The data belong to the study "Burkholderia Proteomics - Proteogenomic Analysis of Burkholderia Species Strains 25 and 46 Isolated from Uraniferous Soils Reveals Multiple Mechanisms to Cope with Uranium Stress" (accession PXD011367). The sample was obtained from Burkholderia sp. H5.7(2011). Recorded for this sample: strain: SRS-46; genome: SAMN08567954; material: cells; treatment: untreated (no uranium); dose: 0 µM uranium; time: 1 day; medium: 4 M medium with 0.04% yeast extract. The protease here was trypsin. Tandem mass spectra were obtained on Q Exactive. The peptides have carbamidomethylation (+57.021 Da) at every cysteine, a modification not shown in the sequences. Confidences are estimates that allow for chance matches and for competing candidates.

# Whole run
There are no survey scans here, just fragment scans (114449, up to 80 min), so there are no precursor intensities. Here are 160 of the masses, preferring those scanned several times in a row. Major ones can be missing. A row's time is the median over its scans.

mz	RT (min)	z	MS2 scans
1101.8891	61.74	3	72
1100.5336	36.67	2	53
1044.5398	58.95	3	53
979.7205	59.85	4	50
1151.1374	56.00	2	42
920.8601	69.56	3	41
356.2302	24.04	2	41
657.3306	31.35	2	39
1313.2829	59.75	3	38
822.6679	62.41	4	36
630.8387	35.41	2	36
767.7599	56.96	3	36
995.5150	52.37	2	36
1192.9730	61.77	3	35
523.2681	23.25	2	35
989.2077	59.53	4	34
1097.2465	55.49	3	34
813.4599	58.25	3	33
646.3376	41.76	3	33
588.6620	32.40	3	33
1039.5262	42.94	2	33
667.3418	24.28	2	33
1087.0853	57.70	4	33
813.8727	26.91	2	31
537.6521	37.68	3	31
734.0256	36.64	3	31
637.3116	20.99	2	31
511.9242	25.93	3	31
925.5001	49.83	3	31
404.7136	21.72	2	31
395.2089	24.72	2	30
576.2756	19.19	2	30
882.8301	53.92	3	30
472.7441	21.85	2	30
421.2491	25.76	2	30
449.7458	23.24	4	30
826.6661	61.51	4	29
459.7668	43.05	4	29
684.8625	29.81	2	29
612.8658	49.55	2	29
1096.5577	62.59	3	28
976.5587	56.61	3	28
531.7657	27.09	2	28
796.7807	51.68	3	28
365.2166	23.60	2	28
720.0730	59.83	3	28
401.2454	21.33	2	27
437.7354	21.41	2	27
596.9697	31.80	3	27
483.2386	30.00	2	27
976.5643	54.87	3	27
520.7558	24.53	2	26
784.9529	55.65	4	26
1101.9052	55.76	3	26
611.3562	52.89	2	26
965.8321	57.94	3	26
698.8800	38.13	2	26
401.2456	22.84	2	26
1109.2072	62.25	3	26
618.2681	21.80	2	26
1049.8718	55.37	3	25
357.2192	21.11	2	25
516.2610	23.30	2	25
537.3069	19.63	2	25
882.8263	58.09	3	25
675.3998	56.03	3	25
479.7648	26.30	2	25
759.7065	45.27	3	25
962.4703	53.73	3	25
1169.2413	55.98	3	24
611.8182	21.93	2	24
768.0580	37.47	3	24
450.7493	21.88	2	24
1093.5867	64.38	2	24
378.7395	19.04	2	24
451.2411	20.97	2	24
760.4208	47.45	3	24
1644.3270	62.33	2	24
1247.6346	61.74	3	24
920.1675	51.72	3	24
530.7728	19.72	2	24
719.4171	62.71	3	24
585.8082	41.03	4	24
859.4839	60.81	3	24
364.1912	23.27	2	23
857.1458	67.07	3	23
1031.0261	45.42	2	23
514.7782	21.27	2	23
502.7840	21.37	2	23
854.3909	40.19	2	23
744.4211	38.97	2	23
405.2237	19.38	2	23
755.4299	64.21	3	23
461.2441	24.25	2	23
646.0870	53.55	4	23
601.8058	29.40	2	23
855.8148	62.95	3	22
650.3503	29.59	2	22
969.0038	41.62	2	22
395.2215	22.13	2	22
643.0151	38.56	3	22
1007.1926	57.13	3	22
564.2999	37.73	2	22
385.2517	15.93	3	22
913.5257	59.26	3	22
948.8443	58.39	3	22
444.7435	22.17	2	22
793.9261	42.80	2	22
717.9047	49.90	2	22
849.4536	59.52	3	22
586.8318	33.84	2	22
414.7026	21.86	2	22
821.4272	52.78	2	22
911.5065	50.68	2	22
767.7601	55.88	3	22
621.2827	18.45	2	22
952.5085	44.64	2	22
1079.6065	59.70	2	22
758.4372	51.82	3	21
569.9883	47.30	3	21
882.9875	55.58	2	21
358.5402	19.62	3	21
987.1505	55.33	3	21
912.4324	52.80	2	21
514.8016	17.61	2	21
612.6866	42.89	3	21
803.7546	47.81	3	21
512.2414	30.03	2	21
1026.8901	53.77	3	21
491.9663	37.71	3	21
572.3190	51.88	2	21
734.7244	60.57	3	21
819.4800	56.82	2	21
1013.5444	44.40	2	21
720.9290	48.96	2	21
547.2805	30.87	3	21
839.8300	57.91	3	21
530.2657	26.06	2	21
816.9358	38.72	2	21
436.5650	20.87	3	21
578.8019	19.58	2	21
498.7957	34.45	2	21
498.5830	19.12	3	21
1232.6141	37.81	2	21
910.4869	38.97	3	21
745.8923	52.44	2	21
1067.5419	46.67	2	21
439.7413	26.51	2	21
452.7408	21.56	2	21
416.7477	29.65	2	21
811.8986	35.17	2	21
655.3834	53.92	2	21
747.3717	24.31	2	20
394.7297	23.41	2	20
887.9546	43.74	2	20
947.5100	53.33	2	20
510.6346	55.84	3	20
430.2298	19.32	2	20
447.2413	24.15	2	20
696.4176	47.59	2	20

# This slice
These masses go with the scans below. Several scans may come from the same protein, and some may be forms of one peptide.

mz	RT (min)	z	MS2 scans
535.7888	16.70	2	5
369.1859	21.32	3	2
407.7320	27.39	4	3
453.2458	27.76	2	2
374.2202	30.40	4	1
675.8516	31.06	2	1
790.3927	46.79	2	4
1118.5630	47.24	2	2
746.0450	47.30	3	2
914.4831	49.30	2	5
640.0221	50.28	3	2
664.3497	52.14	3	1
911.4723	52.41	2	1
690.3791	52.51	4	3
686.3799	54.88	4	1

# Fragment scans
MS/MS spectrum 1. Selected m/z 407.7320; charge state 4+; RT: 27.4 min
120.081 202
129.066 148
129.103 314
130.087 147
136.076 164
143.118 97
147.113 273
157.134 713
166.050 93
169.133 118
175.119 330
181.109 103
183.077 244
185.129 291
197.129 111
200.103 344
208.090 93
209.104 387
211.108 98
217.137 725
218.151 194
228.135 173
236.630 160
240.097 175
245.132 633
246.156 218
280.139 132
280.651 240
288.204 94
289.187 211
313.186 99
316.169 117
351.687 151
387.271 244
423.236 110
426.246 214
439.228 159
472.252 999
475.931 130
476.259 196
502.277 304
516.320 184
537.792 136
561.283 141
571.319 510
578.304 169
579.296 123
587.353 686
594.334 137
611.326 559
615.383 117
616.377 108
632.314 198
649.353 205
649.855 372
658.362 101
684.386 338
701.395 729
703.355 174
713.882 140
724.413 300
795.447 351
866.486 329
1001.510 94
Rank 1: LAQQLAHAALGQHAAK (almost certain)
Peaks accounted for:
157.134	a2
611.326	y6
649.855	y13-NH3^2
795.447	y8
866.486	y9
129.103	y1-H2O
502.277	y10^2
724.413	y7
185.129	b2
147.113	y1
426.246	y4
289.187	y3
218.151	y2
130.087	y1-NH3
713.882	y14-NH3^2
594.334	y12^2
537.792	y11^2
280.139	int(AHA)
423.236	b4-H2O
658.362	y13^2
313.186	b3

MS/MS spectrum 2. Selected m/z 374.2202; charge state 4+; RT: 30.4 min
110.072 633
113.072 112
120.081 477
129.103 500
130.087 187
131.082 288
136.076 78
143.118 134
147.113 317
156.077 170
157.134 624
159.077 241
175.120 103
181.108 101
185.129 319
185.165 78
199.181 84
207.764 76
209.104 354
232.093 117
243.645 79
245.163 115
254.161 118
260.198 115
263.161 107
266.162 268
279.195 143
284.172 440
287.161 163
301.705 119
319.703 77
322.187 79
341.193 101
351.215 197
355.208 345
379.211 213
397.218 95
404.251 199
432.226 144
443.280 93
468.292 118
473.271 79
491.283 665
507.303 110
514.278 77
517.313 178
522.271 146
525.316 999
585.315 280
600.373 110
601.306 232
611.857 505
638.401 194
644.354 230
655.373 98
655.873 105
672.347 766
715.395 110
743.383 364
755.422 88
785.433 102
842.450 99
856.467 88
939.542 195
Rank 1: LASPRPYALGLAHK (almost certain)
Peaks accounted for:
525.316	b5
110.072	imm H
157.134	a2
611.857	y11^2
129.103	y1-H2O
284.172	y2
355.208	y3
185.129	b2
147.113	y1
585.315	int(PRPYA)
266.162	y2-H2O
379.211	int(GLAH)
351.215	int(PRP)
638.401	y6
130.087	y1-NH3
468.292	y4
507.303	b5-H2O
263.161	b5^2
655.873	y12^2 M+1
785.433	b7
341.193	int(SPR)
655.373	y12^2
856.467	b8
322.187	int(LAH)
136.076	imm Y
319.703	y6^2
514.278	int(PRPY)

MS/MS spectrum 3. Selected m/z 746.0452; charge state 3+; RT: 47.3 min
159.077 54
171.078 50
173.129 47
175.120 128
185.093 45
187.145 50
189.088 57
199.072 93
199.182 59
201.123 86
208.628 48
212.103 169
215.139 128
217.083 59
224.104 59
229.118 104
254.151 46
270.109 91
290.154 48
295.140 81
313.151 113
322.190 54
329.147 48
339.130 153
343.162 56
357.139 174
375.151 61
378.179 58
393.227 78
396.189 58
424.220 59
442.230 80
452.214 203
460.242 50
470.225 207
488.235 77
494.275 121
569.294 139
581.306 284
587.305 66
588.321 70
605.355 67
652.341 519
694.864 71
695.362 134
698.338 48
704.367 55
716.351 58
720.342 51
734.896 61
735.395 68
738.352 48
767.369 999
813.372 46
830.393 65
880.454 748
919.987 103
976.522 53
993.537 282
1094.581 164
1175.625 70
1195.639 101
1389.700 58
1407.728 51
Rank 1: ESASLVENPNTTLIDASTAFR (almost certain)
Peaks accounted for:
767.369	y7
880.454	y8
652.341	y6
581.306	y5
993.537	y9
470.225	b5-H2O
357.139	b4-H2O
212.103	int(NP)
1094.581	y10
569.294	b6-H2O
695.362	y13-NH3^2
175.120	y1
215.139	int(TL)
494.275	y4
313.151	int(PNT)
229.118	int(VE)
1195.639	y11
199.072	b2-H2O
270.109	b3-H2O
201.123	int(SL)
295.140	int(PNT-H2O)
393.227	y3
488.235	b5
694.864	y13-H2O^2
587.305	b6
830.393	b8
375.151	b4
217.083	b2
716.351	b7
1389.700	y13-NH3
189.088	a2
343.162	int(VEN)
159.077	int(SA)
322.190	y2
976.522	y9-NH3
187.145	int(TL-CO)
460.242	a5
698.338	b7-H2O
173.129	int(SL-CO)
813.372	b8-NH3

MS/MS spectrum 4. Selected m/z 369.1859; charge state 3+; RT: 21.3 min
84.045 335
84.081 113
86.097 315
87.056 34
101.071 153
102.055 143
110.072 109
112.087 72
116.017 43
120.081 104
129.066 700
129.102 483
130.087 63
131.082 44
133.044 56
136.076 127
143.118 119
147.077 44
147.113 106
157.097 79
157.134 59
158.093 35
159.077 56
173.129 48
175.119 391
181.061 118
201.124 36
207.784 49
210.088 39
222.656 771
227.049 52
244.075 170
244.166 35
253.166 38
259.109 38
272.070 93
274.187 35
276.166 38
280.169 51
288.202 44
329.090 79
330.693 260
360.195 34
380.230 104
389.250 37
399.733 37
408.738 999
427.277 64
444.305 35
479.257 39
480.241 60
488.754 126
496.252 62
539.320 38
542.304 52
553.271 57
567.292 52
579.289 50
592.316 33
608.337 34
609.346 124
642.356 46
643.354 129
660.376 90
Rank 1: ECGVTDVR[+14.0157]R (highly likely)
Peaks accounted for:
408.738	y7^2
222.656	y3^2
129.102	int(GV-CO)
175.119	y1
84.045	imm E-H2O
330.693	y5^2
102.055	a1
643.354	y5-NH3
488.754	y8^2
380.230	y6^2
272.070	b2-H2O
660.376	y5
157.097	int(GV)
329.090	b3-H2O
112.087	imm R-NH3
427.277	y3-NH3
480.241	y8-NH3^2
553.271	precursor^2
133.044	imm C(cam)
542.304	y4-NH3
280.169	y4^2
173.129	int(VT-CO)
399.733	y7-H2O^2
201.124	int(VT)
444.305	y3
158.093	y1-NH3

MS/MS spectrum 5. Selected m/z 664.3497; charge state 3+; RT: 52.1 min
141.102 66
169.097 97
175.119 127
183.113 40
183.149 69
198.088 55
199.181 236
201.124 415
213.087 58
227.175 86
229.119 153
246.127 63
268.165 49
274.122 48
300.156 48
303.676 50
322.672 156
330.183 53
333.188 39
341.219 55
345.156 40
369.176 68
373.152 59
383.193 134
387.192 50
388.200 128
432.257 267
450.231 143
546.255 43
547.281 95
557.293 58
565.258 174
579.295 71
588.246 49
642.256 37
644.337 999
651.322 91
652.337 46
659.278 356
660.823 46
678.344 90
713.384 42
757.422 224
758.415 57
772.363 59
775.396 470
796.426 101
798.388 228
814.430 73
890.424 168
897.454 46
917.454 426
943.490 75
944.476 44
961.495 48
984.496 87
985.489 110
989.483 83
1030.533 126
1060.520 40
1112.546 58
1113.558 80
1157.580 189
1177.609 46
Rank 1: LINASDVTFLCLPDVASR (almost certain)
Peaks accounted for:
644.337	y6
917.454	y8
201.124	int(VT)
432.257	y4
199.181	a2
757.422	y7
322.672	y6^2
383.193	int(PDVA)
175.119	y1
1030.533	y9
796.426	b8-H2O
547.281	y5
227.175	b2
943.490	b9-H2O
814.430	b8
246.127	int(LC-CO)
213.087	int(PD)
341.219	b3
274.122	int(LC)
961.495	b9
1177.609	y10
944.476	b9-NH3
713.384	b7
183.113	int(VT-H2O)
333.188	y3
Looks chimeric with: DIASLGIYPAVDPLDSTSR [z=3] - b2 229.119, b3 300.156, y4 450.231, b6 557.293, y5 565.258, y6 678.344, y7 775.396, y8 890.424, y11 1157.580

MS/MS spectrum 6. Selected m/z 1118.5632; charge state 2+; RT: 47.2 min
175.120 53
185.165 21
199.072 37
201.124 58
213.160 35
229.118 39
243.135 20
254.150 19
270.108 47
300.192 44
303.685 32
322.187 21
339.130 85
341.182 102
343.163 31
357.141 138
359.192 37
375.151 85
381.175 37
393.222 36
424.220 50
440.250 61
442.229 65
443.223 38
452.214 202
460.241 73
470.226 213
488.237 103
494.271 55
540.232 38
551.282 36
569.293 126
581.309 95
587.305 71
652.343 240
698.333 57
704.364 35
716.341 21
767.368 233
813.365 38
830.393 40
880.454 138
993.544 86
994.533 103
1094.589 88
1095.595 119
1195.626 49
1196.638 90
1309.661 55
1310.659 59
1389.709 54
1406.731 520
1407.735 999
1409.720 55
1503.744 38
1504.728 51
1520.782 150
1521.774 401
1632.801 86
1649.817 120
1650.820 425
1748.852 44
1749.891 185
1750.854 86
The same neutral mass as scan 3, in a different charge state and at about the same time. Shared peaks include that scan's y4, y5, y6, y7, y8, y9, y10 and y11.
Rank 1: ESASLVENPNTTLIDASTAFR (almost certain)
Peaks accounted for:
1406.731	y13
652.343	y6
767.368	y7
470.226	b5-H2O
1520.782	y14
357.141	b4-H2O
880.454	y8
569.293	b6-H2O
1649.817	y15
1095.595	y10 M+1
488.237	b5
581.309	y5
1094.589	y10
993.544	y9
1632.801	y15-NH3
375.151	b4
460.241	a5
587.305	b6
1310.659	y12 M+1
201.124	int(SL)
698.333	b7-H2O
1309.661	y12
494.271	y4
1389.709	y13-NH3
175.120	y1
1195.626	y11
270.108	b3-H2O
300.192	int(SLV)
830.393	b8
229.118	int(VE)
813.365	b8-NH3
1503.744	y14-NH3
199.072	b2-H2O
359.192	int(SASL)
393.222	y3
213.160	int(LV)
343.163	int(VEN)
716.341	b7
185.165	int(LV-CO)
322.187	y2

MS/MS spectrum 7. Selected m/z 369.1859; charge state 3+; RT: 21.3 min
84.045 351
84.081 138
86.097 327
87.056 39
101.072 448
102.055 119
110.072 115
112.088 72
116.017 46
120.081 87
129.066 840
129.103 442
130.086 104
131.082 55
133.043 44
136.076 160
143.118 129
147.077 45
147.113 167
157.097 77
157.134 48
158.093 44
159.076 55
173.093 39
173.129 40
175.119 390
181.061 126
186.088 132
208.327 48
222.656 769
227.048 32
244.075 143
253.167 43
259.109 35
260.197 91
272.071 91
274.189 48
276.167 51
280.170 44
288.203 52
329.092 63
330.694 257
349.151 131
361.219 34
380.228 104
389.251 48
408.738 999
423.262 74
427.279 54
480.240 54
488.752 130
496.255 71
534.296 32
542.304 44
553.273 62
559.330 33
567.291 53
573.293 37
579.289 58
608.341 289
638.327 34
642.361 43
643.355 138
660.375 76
The same precursor as scan 4 and at about the same time. Recurring here: scan 4's y1, y3^2, y4^2, y5, y5^2, y6^2, y7^2 and y8^2.
Rank 1: ECGVTDVR[+14.0157]R (highly likely)
Peaks accounted for:
408.738	y7^2
222.656	y3^2
175.119	y1
84.045	imm E-H2O
330.694	y5^2
643.355	y5-NH3
488.752	y8^2
102.055	a1
380.228	y6^2
272.071	b2-H2O
660.375	y5
112.088	imm R-NH3
329.092	b3-H2O
553.273	precursor^2
480.240	y8-NH3^2
427.279	y3-NH3
542.304	y4-NH3
158.093	y1-NH3
133.043	imm C(cam)
280.170	y4^2
559.330	y4

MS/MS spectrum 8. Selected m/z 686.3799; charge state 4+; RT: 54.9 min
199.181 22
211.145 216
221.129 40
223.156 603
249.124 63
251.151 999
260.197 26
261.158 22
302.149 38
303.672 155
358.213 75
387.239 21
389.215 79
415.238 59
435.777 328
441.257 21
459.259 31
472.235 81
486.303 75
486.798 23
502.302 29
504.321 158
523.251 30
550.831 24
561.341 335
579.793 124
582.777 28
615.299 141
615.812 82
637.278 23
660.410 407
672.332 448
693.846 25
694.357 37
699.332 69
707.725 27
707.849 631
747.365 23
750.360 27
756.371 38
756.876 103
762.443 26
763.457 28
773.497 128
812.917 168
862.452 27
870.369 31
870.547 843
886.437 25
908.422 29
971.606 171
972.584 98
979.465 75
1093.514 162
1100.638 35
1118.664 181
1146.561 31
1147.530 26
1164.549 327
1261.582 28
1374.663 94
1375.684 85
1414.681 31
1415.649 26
Rank 1: HLPEMAAHTGLANAPIFTPIVGPFLK (almost certain)
Peaks accounted for:
251.151	b2
870.547	y8
707.849	b14^2
223.156	a2
672.332	b13^2
660.410	y6
561.341	y5
435.777	y8^2
211.145	int(LP)
1118.664	y10
971.606	y9
812.917	b16^2
504.321	y4
615.299	b12^2
773.497	y7
579.793	b11^2
472.235	b14^3
486.303	y9^2
358.213	int(PIF)
699.332	b14-NH3^2
249.124	int(FT)
415.238	int(GPFL)
221.129	int(FT-CO)
756.371	b15^2
302.149	int(GPF)
1100.638	y10-H2O
459.259	int(PIFT)
1414.681	b14
523.251	b10^2
750.360	b7
260.197	y2
550.831	y10-H2O^2
637.278	int(PEMAAH)
747.365	b15-H2O^2
261.158	int(IF)

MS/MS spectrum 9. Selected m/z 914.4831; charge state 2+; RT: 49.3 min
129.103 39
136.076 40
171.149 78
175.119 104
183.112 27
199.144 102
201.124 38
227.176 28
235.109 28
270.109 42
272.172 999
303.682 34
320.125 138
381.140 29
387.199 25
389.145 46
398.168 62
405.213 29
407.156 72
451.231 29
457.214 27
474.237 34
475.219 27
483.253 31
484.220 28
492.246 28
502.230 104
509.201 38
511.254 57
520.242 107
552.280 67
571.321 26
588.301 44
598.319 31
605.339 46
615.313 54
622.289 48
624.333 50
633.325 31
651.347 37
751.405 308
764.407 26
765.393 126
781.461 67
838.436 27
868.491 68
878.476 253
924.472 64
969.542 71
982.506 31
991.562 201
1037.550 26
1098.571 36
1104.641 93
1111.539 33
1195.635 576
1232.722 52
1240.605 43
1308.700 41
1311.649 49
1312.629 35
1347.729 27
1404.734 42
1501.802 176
Rank 1: LSFGDLPETSPILADPR (almost certain)
Peaks accounted for:
272.172	y2
1195.635	y11
320.125	int(FGD)
520.242	b5
175.119	y1
502.230	b5-H2O
407.156	int(SFGD)
969.542	y9
868.491	y8
781.461	y7
615.313	b6-H2O
201.124	b2
1098.571	y10
598.319	y11^2
633.325	b6
405.213	b4
492.246	a5
235.109	int(SF)
227.176	int(IL)
183.112	b2-H2O
571.321	y5
387.199	y3
Looks chimeric with: VVEPGDQLILNVTFER [z=2] - b2 199.144, y3 451.231, y4 552.280, y5 651.347, y6 765.393, b8 838.436, y7 878.476, y8 991.562, y9 1104.641, y11 1347.729, y13 1501.802

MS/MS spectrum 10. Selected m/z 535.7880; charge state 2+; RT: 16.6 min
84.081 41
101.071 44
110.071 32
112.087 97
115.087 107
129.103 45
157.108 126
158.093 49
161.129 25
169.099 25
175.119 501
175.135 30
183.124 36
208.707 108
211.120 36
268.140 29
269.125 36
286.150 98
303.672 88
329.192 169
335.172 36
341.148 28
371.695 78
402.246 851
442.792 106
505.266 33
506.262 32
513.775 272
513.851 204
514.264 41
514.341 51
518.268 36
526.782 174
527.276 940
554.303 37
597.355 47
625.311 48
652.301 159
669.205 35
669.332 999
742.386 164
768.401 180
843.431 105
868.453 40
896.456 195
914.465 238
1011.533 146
Rank 1: RATPQDVQR (almost certain)
Peaks accounted for:
669.332	b6
527.276	precursor-NH3^2
402.246	y3
175.119	y1
914.465	y8
896.456	b8
768.401	b7
526.782	precursor-H2O^2
329.192	b3
742.386	y6
652.301	b6-NH3
157.108	y1-H2O
843.431	y7
286.150	y2-NH3
112.087	imm R-NH3
371.695	y6^2
158.093	y1-NH3
101.071	imm Q
554.303	b5
211.120	b2-NH3
335.172	b6^2
341.148	int(PQD)

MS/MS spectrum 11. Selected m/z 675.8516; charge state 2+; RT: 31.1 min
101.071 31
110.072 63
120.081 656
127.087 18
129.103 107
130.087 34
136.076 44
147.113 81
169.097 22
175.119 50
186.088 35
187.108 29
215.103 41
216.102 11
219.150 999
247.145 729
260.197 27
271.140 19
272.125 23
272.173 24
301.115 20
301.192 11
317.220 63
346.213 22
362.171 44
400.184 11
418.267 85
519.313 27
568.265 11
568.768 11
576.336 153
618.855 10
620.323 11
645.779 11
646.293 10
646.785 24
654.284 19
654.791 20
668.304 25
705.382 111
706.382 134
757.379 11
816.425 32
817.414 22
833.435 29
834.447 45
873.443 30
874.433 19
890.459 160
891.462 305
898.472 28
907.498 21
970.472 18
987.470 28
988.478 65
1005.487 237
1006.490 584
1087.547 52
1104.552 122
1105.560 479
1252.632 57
Rank 1: VFVDGQEGTTGLK (almost certain)
Peaks accounted for:
219.150	a2
247.145	b2
120.081	imm F
1005.487	y10
890.459	y9
576.336	y6
1104.552	y11
705.382	y7
129.103	y1-H2O
418.267	y4
147.113	y1
317.220	y3
362.171	int(FVD)
215.103	int(VD)
186.088	int(GQ)
130.087	y1-NH3
101.071	imm Q
187.108	int(VD-CO)
833.435	y8
987.470	y10-H2O
519.313	y5
260.197	y2
272.125	int(VDG)
346.213	b3
301.115	int(DGQ)
400.184	int(VDGQ)

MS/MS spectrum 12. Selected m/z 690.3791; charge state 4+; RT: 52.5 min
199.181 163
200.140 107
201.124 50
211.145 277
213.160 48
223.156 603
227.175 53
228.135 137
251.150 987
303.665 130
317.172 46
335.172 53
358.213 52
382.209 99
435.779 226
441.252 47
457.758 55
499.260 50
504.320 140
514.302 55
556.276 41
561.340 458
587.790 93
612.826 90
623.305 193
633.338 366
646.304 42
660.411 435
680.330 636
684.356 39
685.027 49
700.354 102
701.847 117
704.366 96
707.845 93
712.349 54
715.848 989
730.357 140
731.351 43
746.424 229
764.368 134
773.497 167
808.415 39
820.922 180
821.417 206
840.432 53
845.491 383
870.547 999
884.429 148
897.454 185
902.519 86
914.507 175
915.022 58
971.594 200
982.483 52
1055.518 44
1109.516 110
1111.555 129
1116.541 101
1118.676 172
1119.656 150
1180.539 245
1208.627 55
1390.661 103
Against scan 8, the neutral mass is about 16.00 Da heavier. Shared peaks include scan 8's y4, y5, y6, y7, y8, y8^2, y9 and y10. Moved by the same mass, divided by the ion's charge: that scan's b11^2 to 587.790, b12^2 to 623.305, b13^2 to 680.330, b14^2 to 715.848, b15^2 to 764.368.
Rank 1: HLPEM[+15.9949]AAHTGLANAPIFTPIVGPFLK (almost certain)
Peaks accounted for:
870.547	y8
715.848	b14^2
251.150	b2
680.330	b13^2
223.156	a2
561.340	y5
660.411	y6
211.145	int(LP)
435.779	y8^2
821.417	b16^2 M+1
971.594	y9
623.305	b12^2
820.922	b16^2
1118.676	y10
773.497	y7
504.320	y4
764.368	b15^2
700.354	b20^3
587.790	b11^2
358.213	int(PIF)
213.160	int(IV)

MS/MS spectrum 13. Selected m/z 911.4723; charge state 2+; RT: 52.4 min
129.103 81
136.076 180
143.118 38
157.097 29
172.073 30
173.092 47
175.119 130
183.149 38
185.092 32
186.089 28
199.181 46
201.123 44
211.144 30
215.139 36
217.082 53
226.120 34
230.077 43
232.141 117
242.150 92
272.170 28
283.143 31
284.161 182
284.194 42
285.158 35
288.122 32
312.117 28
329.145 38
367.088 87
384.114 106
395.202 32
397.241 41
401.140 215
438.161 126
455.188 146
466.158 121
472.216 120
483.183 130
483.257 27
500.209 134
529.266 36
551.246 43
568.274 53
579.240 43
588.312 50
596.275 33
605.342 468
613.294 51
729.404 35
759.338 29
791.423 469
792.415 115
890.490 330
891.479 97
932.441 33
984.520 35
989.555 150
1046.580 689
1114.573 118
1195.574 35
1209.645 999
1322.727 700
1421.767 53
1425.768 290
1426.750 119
Rank 1: GNNDVIYGVVWPLYGR (almost certain)
Peaks accounted for:
1209.645	y10
1322.727	y11
1046.580	y9
791.423	y6
605.342	y5
890.490	y7
401.140	b4
136.076	imm Y
989.555	y8
500.209	b5
483.183	b5-NH3
175.119	y1
472.216	a5
232.141	y2
384.114	b4-NH3
129.103	int(GV-CO)
613.294	b6
588.312	y5-NH3
230.077	int(ND)
329.145	int(NDV)
183.149	int(PL-CO)
596.275	b6-NH3
932.441	b9
395.202	y3
211.144	int(PL)
172.073	b2
157.097	int(GV)
759.338	b7-NH3

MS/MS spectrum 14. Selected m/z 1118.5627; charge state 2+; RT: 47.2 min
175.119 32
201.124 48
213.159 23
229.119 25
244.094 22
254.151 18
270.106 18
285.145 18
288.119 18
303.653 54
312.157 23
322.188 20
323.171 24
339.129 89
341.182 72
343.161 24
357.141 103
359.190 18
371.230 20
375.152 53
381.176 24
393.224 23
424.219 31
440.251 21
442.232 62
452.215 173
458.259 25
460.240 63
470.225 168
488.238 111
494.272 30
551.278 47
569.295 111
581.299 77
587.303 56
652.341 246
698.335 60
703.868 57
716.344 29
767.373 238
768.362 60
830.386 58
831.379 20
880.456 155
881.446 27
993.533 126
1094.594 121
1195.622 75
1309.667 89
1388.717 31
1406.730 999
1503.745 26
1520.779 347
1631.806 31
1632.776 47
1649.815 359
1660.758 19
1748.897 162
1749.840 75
The same precursor as scan 6 and at about the same time. Recurring here: that scan's y8, y9, y10, y11, y12, y13, y14 and y15.
Rank 1: ESASLVENPNTTLIDASTAFR (almost certain)
Peaks accounted for:
1406.730	y13
1649.815	y15
1520.779	y14
652.341	y6
767.373	y7
470.225	b5-H2O
1748.897	y16
880.456	y8
993.533	y9
1094.594	y10
569.295	b6-H2O
488.238	b5
357.141	b4-H2O
1309.667	y12
581.299	y5
1195.622	y11
460.240	a5
698.335	b7-H2O
830.386	b8
703.868	y13^2
587.303	b6
375.152	b4
201.124	int(SL)
1632.776	y15-NH3
175.119	y1
1631.806	y15-H2O
1388.717	y13-H2O
494.272	y4
716.344	b7
1503.745	y14-NH3
229.119	int(VE)
343.161	int(VEN)
393.224	y3
213.159	int(LV)
244.094	int(EN)
322.188	y2
371.230	int(ASLV)
288.119	b3
359.190	int(SASL)
270.106	b3-H2O

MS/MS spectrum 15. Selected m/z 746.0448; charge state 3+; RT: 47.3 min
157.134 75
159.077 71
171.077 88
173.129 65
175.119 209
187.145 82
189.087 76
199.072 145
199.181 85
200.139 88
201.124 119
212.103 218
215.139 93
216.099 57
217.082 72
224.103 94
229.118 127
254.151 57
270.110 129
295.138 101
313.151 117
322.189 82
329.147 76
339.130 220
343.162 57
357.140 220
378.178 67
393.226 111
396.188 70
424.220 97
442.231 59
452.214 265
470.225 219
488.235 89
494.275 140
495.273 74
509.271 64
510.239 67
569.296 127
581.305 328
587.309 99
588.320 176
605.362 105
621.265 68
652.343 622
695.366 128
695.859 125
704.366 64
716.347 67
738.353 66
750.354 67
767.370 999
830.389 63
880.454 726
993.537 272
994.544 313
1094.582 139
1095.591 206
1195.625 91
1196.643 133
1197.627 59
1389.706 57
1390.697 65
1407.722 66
Same neutral mass as scan 6, at another charge and at about the same time. Shared peaks include scan 6's y4, y5, y6, y7, y8, y9, y10 and y11.
Rank 1: ESASLVENPNTTLIDASTAFR (almost certain)
Peaks accounted for:
767.370	y7
880.454	y8
652.343	y6
581.305	y5
994.544	y9 M+1
993.537	y9
357.140	b4-H2O
470.225	b5-H2O
212.103	int(NP)
175.119	y1
199.072	b2-H2O
494.275	y4
1094.582	y10
270.110	b3-H2O
229.118	int(VE)
569.296	b6-H2O
201.124	int(SL)
313.151	int(PNT)
393.226	y3
295.138	int(PNT-H2O)
587.309	b6
215.139	int(TL)
1195.625	y11
488.235	b5
322.189	y2
187.145	int(TL-CO)
189.087	a2
217.082	b2
159.077	int(SA)
716.347	b7
173.129	int(SL-CO)
830.389	b8
216.099	int(NT)
343.162	int(VEN)
1389.706	y13-NH3

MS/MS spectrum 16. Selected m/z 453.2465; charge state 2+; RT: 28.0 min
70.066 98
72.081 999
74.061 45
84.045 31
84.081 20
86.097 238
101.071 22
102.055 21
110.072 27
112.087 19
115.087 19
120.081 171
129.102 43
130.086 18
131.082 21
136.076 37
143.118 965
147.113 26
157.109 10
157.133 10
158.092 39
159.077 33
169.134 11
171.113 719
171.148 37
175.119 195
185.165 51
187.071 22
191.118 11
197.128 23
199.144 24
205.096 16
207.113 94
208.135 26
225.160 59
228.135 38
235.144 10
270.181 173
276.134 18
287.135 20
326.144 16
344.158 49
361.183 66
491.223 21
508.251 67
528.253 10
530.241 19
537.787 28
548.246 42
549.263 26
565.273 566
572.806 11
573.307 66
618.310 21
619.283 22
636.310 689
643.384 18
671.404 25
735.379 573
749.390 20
Rank 1: AVVAGFGER (almost certain)
Peaks accounted for:
72.081	imm V
143.118	a2
171.113	b2
636.310	y6
735.379	y7
565.273	y5
175.119	y1
270.181	b3
120.081	imm F
508.251	y4
361.183	y3
344.158	y3-NH3
548.246	y5-NH3
158.092	y1-NH3
228.135	int(VAG)
171.148	int(VV-CO)
159.077	int(GE-CO)
84.045	imm E-H2O
199.144	int(VV)
187.071	int(GE)
619.283	y6-NH3
491.223	y4-NH3
102.055	imm E
287.135	y2-NH3
112.087	imm R-NH3
276.134	int(AGF)
205.096	int(GF)
157.109	y1-H2O

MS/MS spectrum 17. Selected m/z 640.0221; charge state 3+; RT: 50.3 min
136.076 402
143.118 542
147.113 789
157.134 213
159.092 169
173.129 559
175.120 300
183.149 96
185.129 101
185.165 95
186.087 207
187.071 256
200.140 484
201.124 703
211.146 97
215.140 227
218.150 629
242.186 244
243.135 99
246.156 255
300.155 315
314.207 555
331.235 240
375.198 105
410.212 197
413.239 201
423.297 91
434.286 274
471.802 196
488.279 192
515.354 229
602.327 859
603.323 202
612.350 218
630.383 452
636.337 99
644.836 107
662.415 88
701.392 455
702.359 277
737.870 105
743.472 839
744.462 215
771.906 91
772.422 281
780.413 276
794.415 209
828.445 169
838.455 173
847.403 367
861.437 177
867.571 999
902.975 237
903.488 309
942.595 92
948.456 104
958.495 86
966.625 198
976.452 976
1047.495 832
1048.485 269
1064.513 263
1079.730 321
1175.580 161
Rank 1: IEDRFWEAKLDALLAK (almost certain)
Peaks accounted for:
976.452	b7
602.327	y15^3
743.472	y7
1047.495	b8
147.113	y1
201.124	y2-NH3
218.150	y2
314.207	y3-NH3
200.140	y2-H2O
630.383	y6
847.403	b6
300.155	int(LDA)
772.422	y13-NH3^2
702.359	b11^2
187.071	int(DA)
242.186	int(KL)
331.235	y3
902.975	y15^2
515.354	y5
215.140	a2
157.134	int(AL-CO)
794.415	b13^2
413.239	int(LDAL)
471.802	y9^2
838.455	y14^2
159.092	imm W
1175.580	b9
644.836	b10^2
737.870	b12^2
948.456	a7
185.129	int(AL)
243.135	b2
942.595	y9

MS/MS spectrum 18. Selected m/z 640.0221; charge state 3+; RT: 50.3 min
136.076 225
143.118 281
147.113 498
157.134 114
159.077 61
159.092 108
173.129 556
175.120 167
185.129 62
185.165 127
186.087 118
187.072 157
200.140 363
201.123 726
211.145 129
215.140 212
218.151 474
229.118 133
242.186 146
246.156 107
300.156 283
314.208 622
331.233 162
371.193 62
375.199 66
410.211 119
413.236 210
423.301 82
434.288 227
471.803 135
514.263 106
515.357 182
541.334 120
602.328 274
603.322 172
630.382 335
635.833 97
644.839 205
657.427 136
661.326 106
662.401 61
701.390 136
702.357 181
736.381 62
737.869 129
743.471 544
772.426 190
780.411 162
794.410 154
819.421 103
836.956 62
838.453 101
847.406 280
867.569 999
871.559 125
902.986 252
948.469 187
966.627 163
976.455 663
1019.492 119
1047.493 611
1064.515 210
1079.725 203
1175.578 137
Same precursor as scan 17 and at about the same time. Shared peaks include that scan's y3, y5, y6, y7, y9^2, y14^2, y15^2 and y15^3.
Rank 1: IEDRFWEAKLDALLAK (almost certain)
Peaks accounted for:
201.123	y2-NH3
976.455	b7
314.208	y3-NH3
1047.493	b8
743.471	y7
147.113	y1
218.151	y2
200.140	y2-H2O
630.382	y6
300.156	int(LDA)
847.406	b6
602.328	y15^3
902.986	y15^2
215.140	a2
644.839	b10^2
772.426	y13-NH3^2
515.357	y5
702.357	b11^2
331.233	y3
187.072	int(DA)
794.410	b13^2
242.186	int(KL)
1175.578	b9
471.803	y9^2
229.118	int(LD)
737.869	b12^2
871.559	y8
1019.492	a8
157.134	int(AL-CO)
159.092	imm W
514.263	b4
661.326	b5
819.421	a6
838.453	y14^2
635.833	b10-H2O^2
185.129	int(AL)
159.077	int(DA-CO)

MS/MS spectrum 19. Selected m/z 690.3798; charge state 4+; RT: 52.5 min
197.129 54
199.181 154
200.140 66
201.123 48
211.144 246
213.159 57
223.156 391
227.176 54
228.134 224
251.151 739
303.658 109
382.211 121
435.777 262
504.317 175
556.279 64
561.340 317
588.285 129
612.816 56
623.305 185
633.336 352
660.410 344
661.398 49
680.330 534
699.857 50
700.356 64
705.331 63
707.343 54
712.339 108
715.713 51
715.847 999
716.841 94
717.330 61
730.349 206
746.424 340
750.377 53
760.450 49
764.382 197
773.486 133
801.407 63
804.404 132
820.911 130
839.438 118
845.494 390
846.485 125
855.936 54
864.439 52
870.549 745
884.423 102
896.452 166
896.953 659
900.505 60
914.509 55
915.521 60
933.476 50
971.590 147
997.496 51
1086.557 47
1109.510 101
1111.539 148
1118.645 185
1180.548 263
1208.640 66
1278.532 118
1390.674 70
Same precursor as scan 12 and at about the same time. The peaks in common include scan 12's b20^3, y4, y5, y6, y7, y8, y8^2 and y9.
Rank 1: HLPEM[+15.9949]AAHTGLANAPIFTPIVGPFLK (highly likely)
Peaks accounted for:
715.847	b14^2
870.549	y8
251.151	b2
680.330	b13^2
223.156	a2
660.410	y6
561.340	y5
435.777	y8^2
211.144	int(LP)
764.382	b15^2
623.305	b12^2
1118.645	y10
504.317	y4
971.590	y9
773.486	y7
820.911	b16^2
700.356	b20^3
213.159	int(IV)
707.343	b14-NH3^2

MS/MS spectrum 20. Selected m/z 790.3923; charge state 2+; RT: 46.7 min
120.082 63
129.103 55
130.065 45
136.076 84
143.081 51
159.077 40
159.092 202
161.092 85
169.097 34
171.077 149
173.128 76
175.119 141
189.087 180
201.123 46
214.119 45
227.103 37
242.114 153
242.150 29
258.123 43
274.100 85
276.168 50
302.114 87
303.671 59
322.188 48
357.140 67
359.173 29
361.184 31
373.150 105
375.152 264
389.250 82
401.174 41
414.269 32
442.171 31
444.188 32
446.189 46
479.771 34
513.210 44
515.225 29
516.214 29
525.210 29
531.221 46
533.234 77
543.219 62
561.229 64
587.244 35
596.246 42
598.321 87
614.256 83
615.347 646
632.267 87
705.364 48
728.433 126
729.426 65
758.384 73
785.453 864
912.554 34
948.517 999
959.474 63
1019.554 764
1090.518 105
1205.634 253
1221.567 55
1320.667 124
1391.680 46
Rank 1: TSADWAYGLPELTR (almost certain)
Peaks accounted for:
948.517	y8
785.453	y7
1019.554	y9
615.347	y5
375.152	b4
1205.634	y10
159.092	imm W
189.087	b2
242.114	b3-H2O
171.077	b2-H2O
175.119	y1
728.433	y6
1320.667	y11
373.150	int(ADW)
302.114	int(DW)
598.321	y5-NH3
632.267	b6
161.092	a2
136.076	imm Y
614.256	b6-H2O
389.250	y3
533.234	a5
357.140	b4-H2O
561.229	b5
543.219	b5-H2O
276.168	y2
258.123	int(WA)
159.077	int(SA)
227.103	int(PE)
444.188	int(ADWA)

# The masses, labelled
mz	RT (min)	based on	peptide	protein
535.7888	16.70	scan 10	RATPQDVQR	argC
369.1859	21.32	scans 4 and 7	ECGVTDVR[+14.0157]R	DUF2863 family protein (A0AAW3NCS7)
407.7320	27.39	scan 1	LAQQLAHAALGQHAAK	DUF2863 family protein (A0AAW3NCS7)
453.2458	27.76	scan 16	AVVAGFGER	DUF2863 family protein (A0AAW3NCS7)
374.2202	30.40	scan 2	LASPRPYALGLAHK	argC
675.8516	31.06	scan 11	VFVDGQEGTTGLK	argC
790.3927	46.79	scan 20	TSADWAYGLPELTR	a variant or close relative of argC
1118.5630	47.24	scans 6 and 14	ESASLVENPNTTLIDASTAFR	argC
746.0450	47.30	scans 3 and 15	ESASLVENPNTTLIDASTAFR	argC
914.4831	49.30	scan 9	LSFGDLPETSPILADPR	a variant or close relative of DUF2863 family protein (A0AAW3NCS7)
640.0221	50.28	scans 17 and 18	IEDRFWEAKLDALLAK	DUF2863 family protein (A0AAW3NCS7)
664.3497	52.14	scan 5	LINASDVTFLCLPDVASR	argC
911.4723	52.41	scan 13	GNNDVIYGVVWPLYGR	DUF2863 family protein (A0AAW3NCS7)
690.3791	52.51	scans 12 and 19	HLPEM[+15.9949]AAHTGLANAPIFTPIVGPFLK	argC
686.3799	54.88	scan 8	HLPEMAAHTGLANAPIFTPIVGPFLK	argC

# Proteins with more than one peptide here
- Scans 1, 4, 7, 9, 13, 16, 17 and 18: 6 peptides of DUF2863 family protein (WK53_00465, A0AAW3NCS7, Burkholderia ubonensis) or of its close relatives.
- Scans 2, 3, 5, 6, 8, 10, 11, 12, 14, 15, 19 and 20: 7 peptides of N-acetyl-gamma-glutamyl-phosphate reductase (argC, A0AA88ZA56, Burkholderia cepacia) or of its close relatives.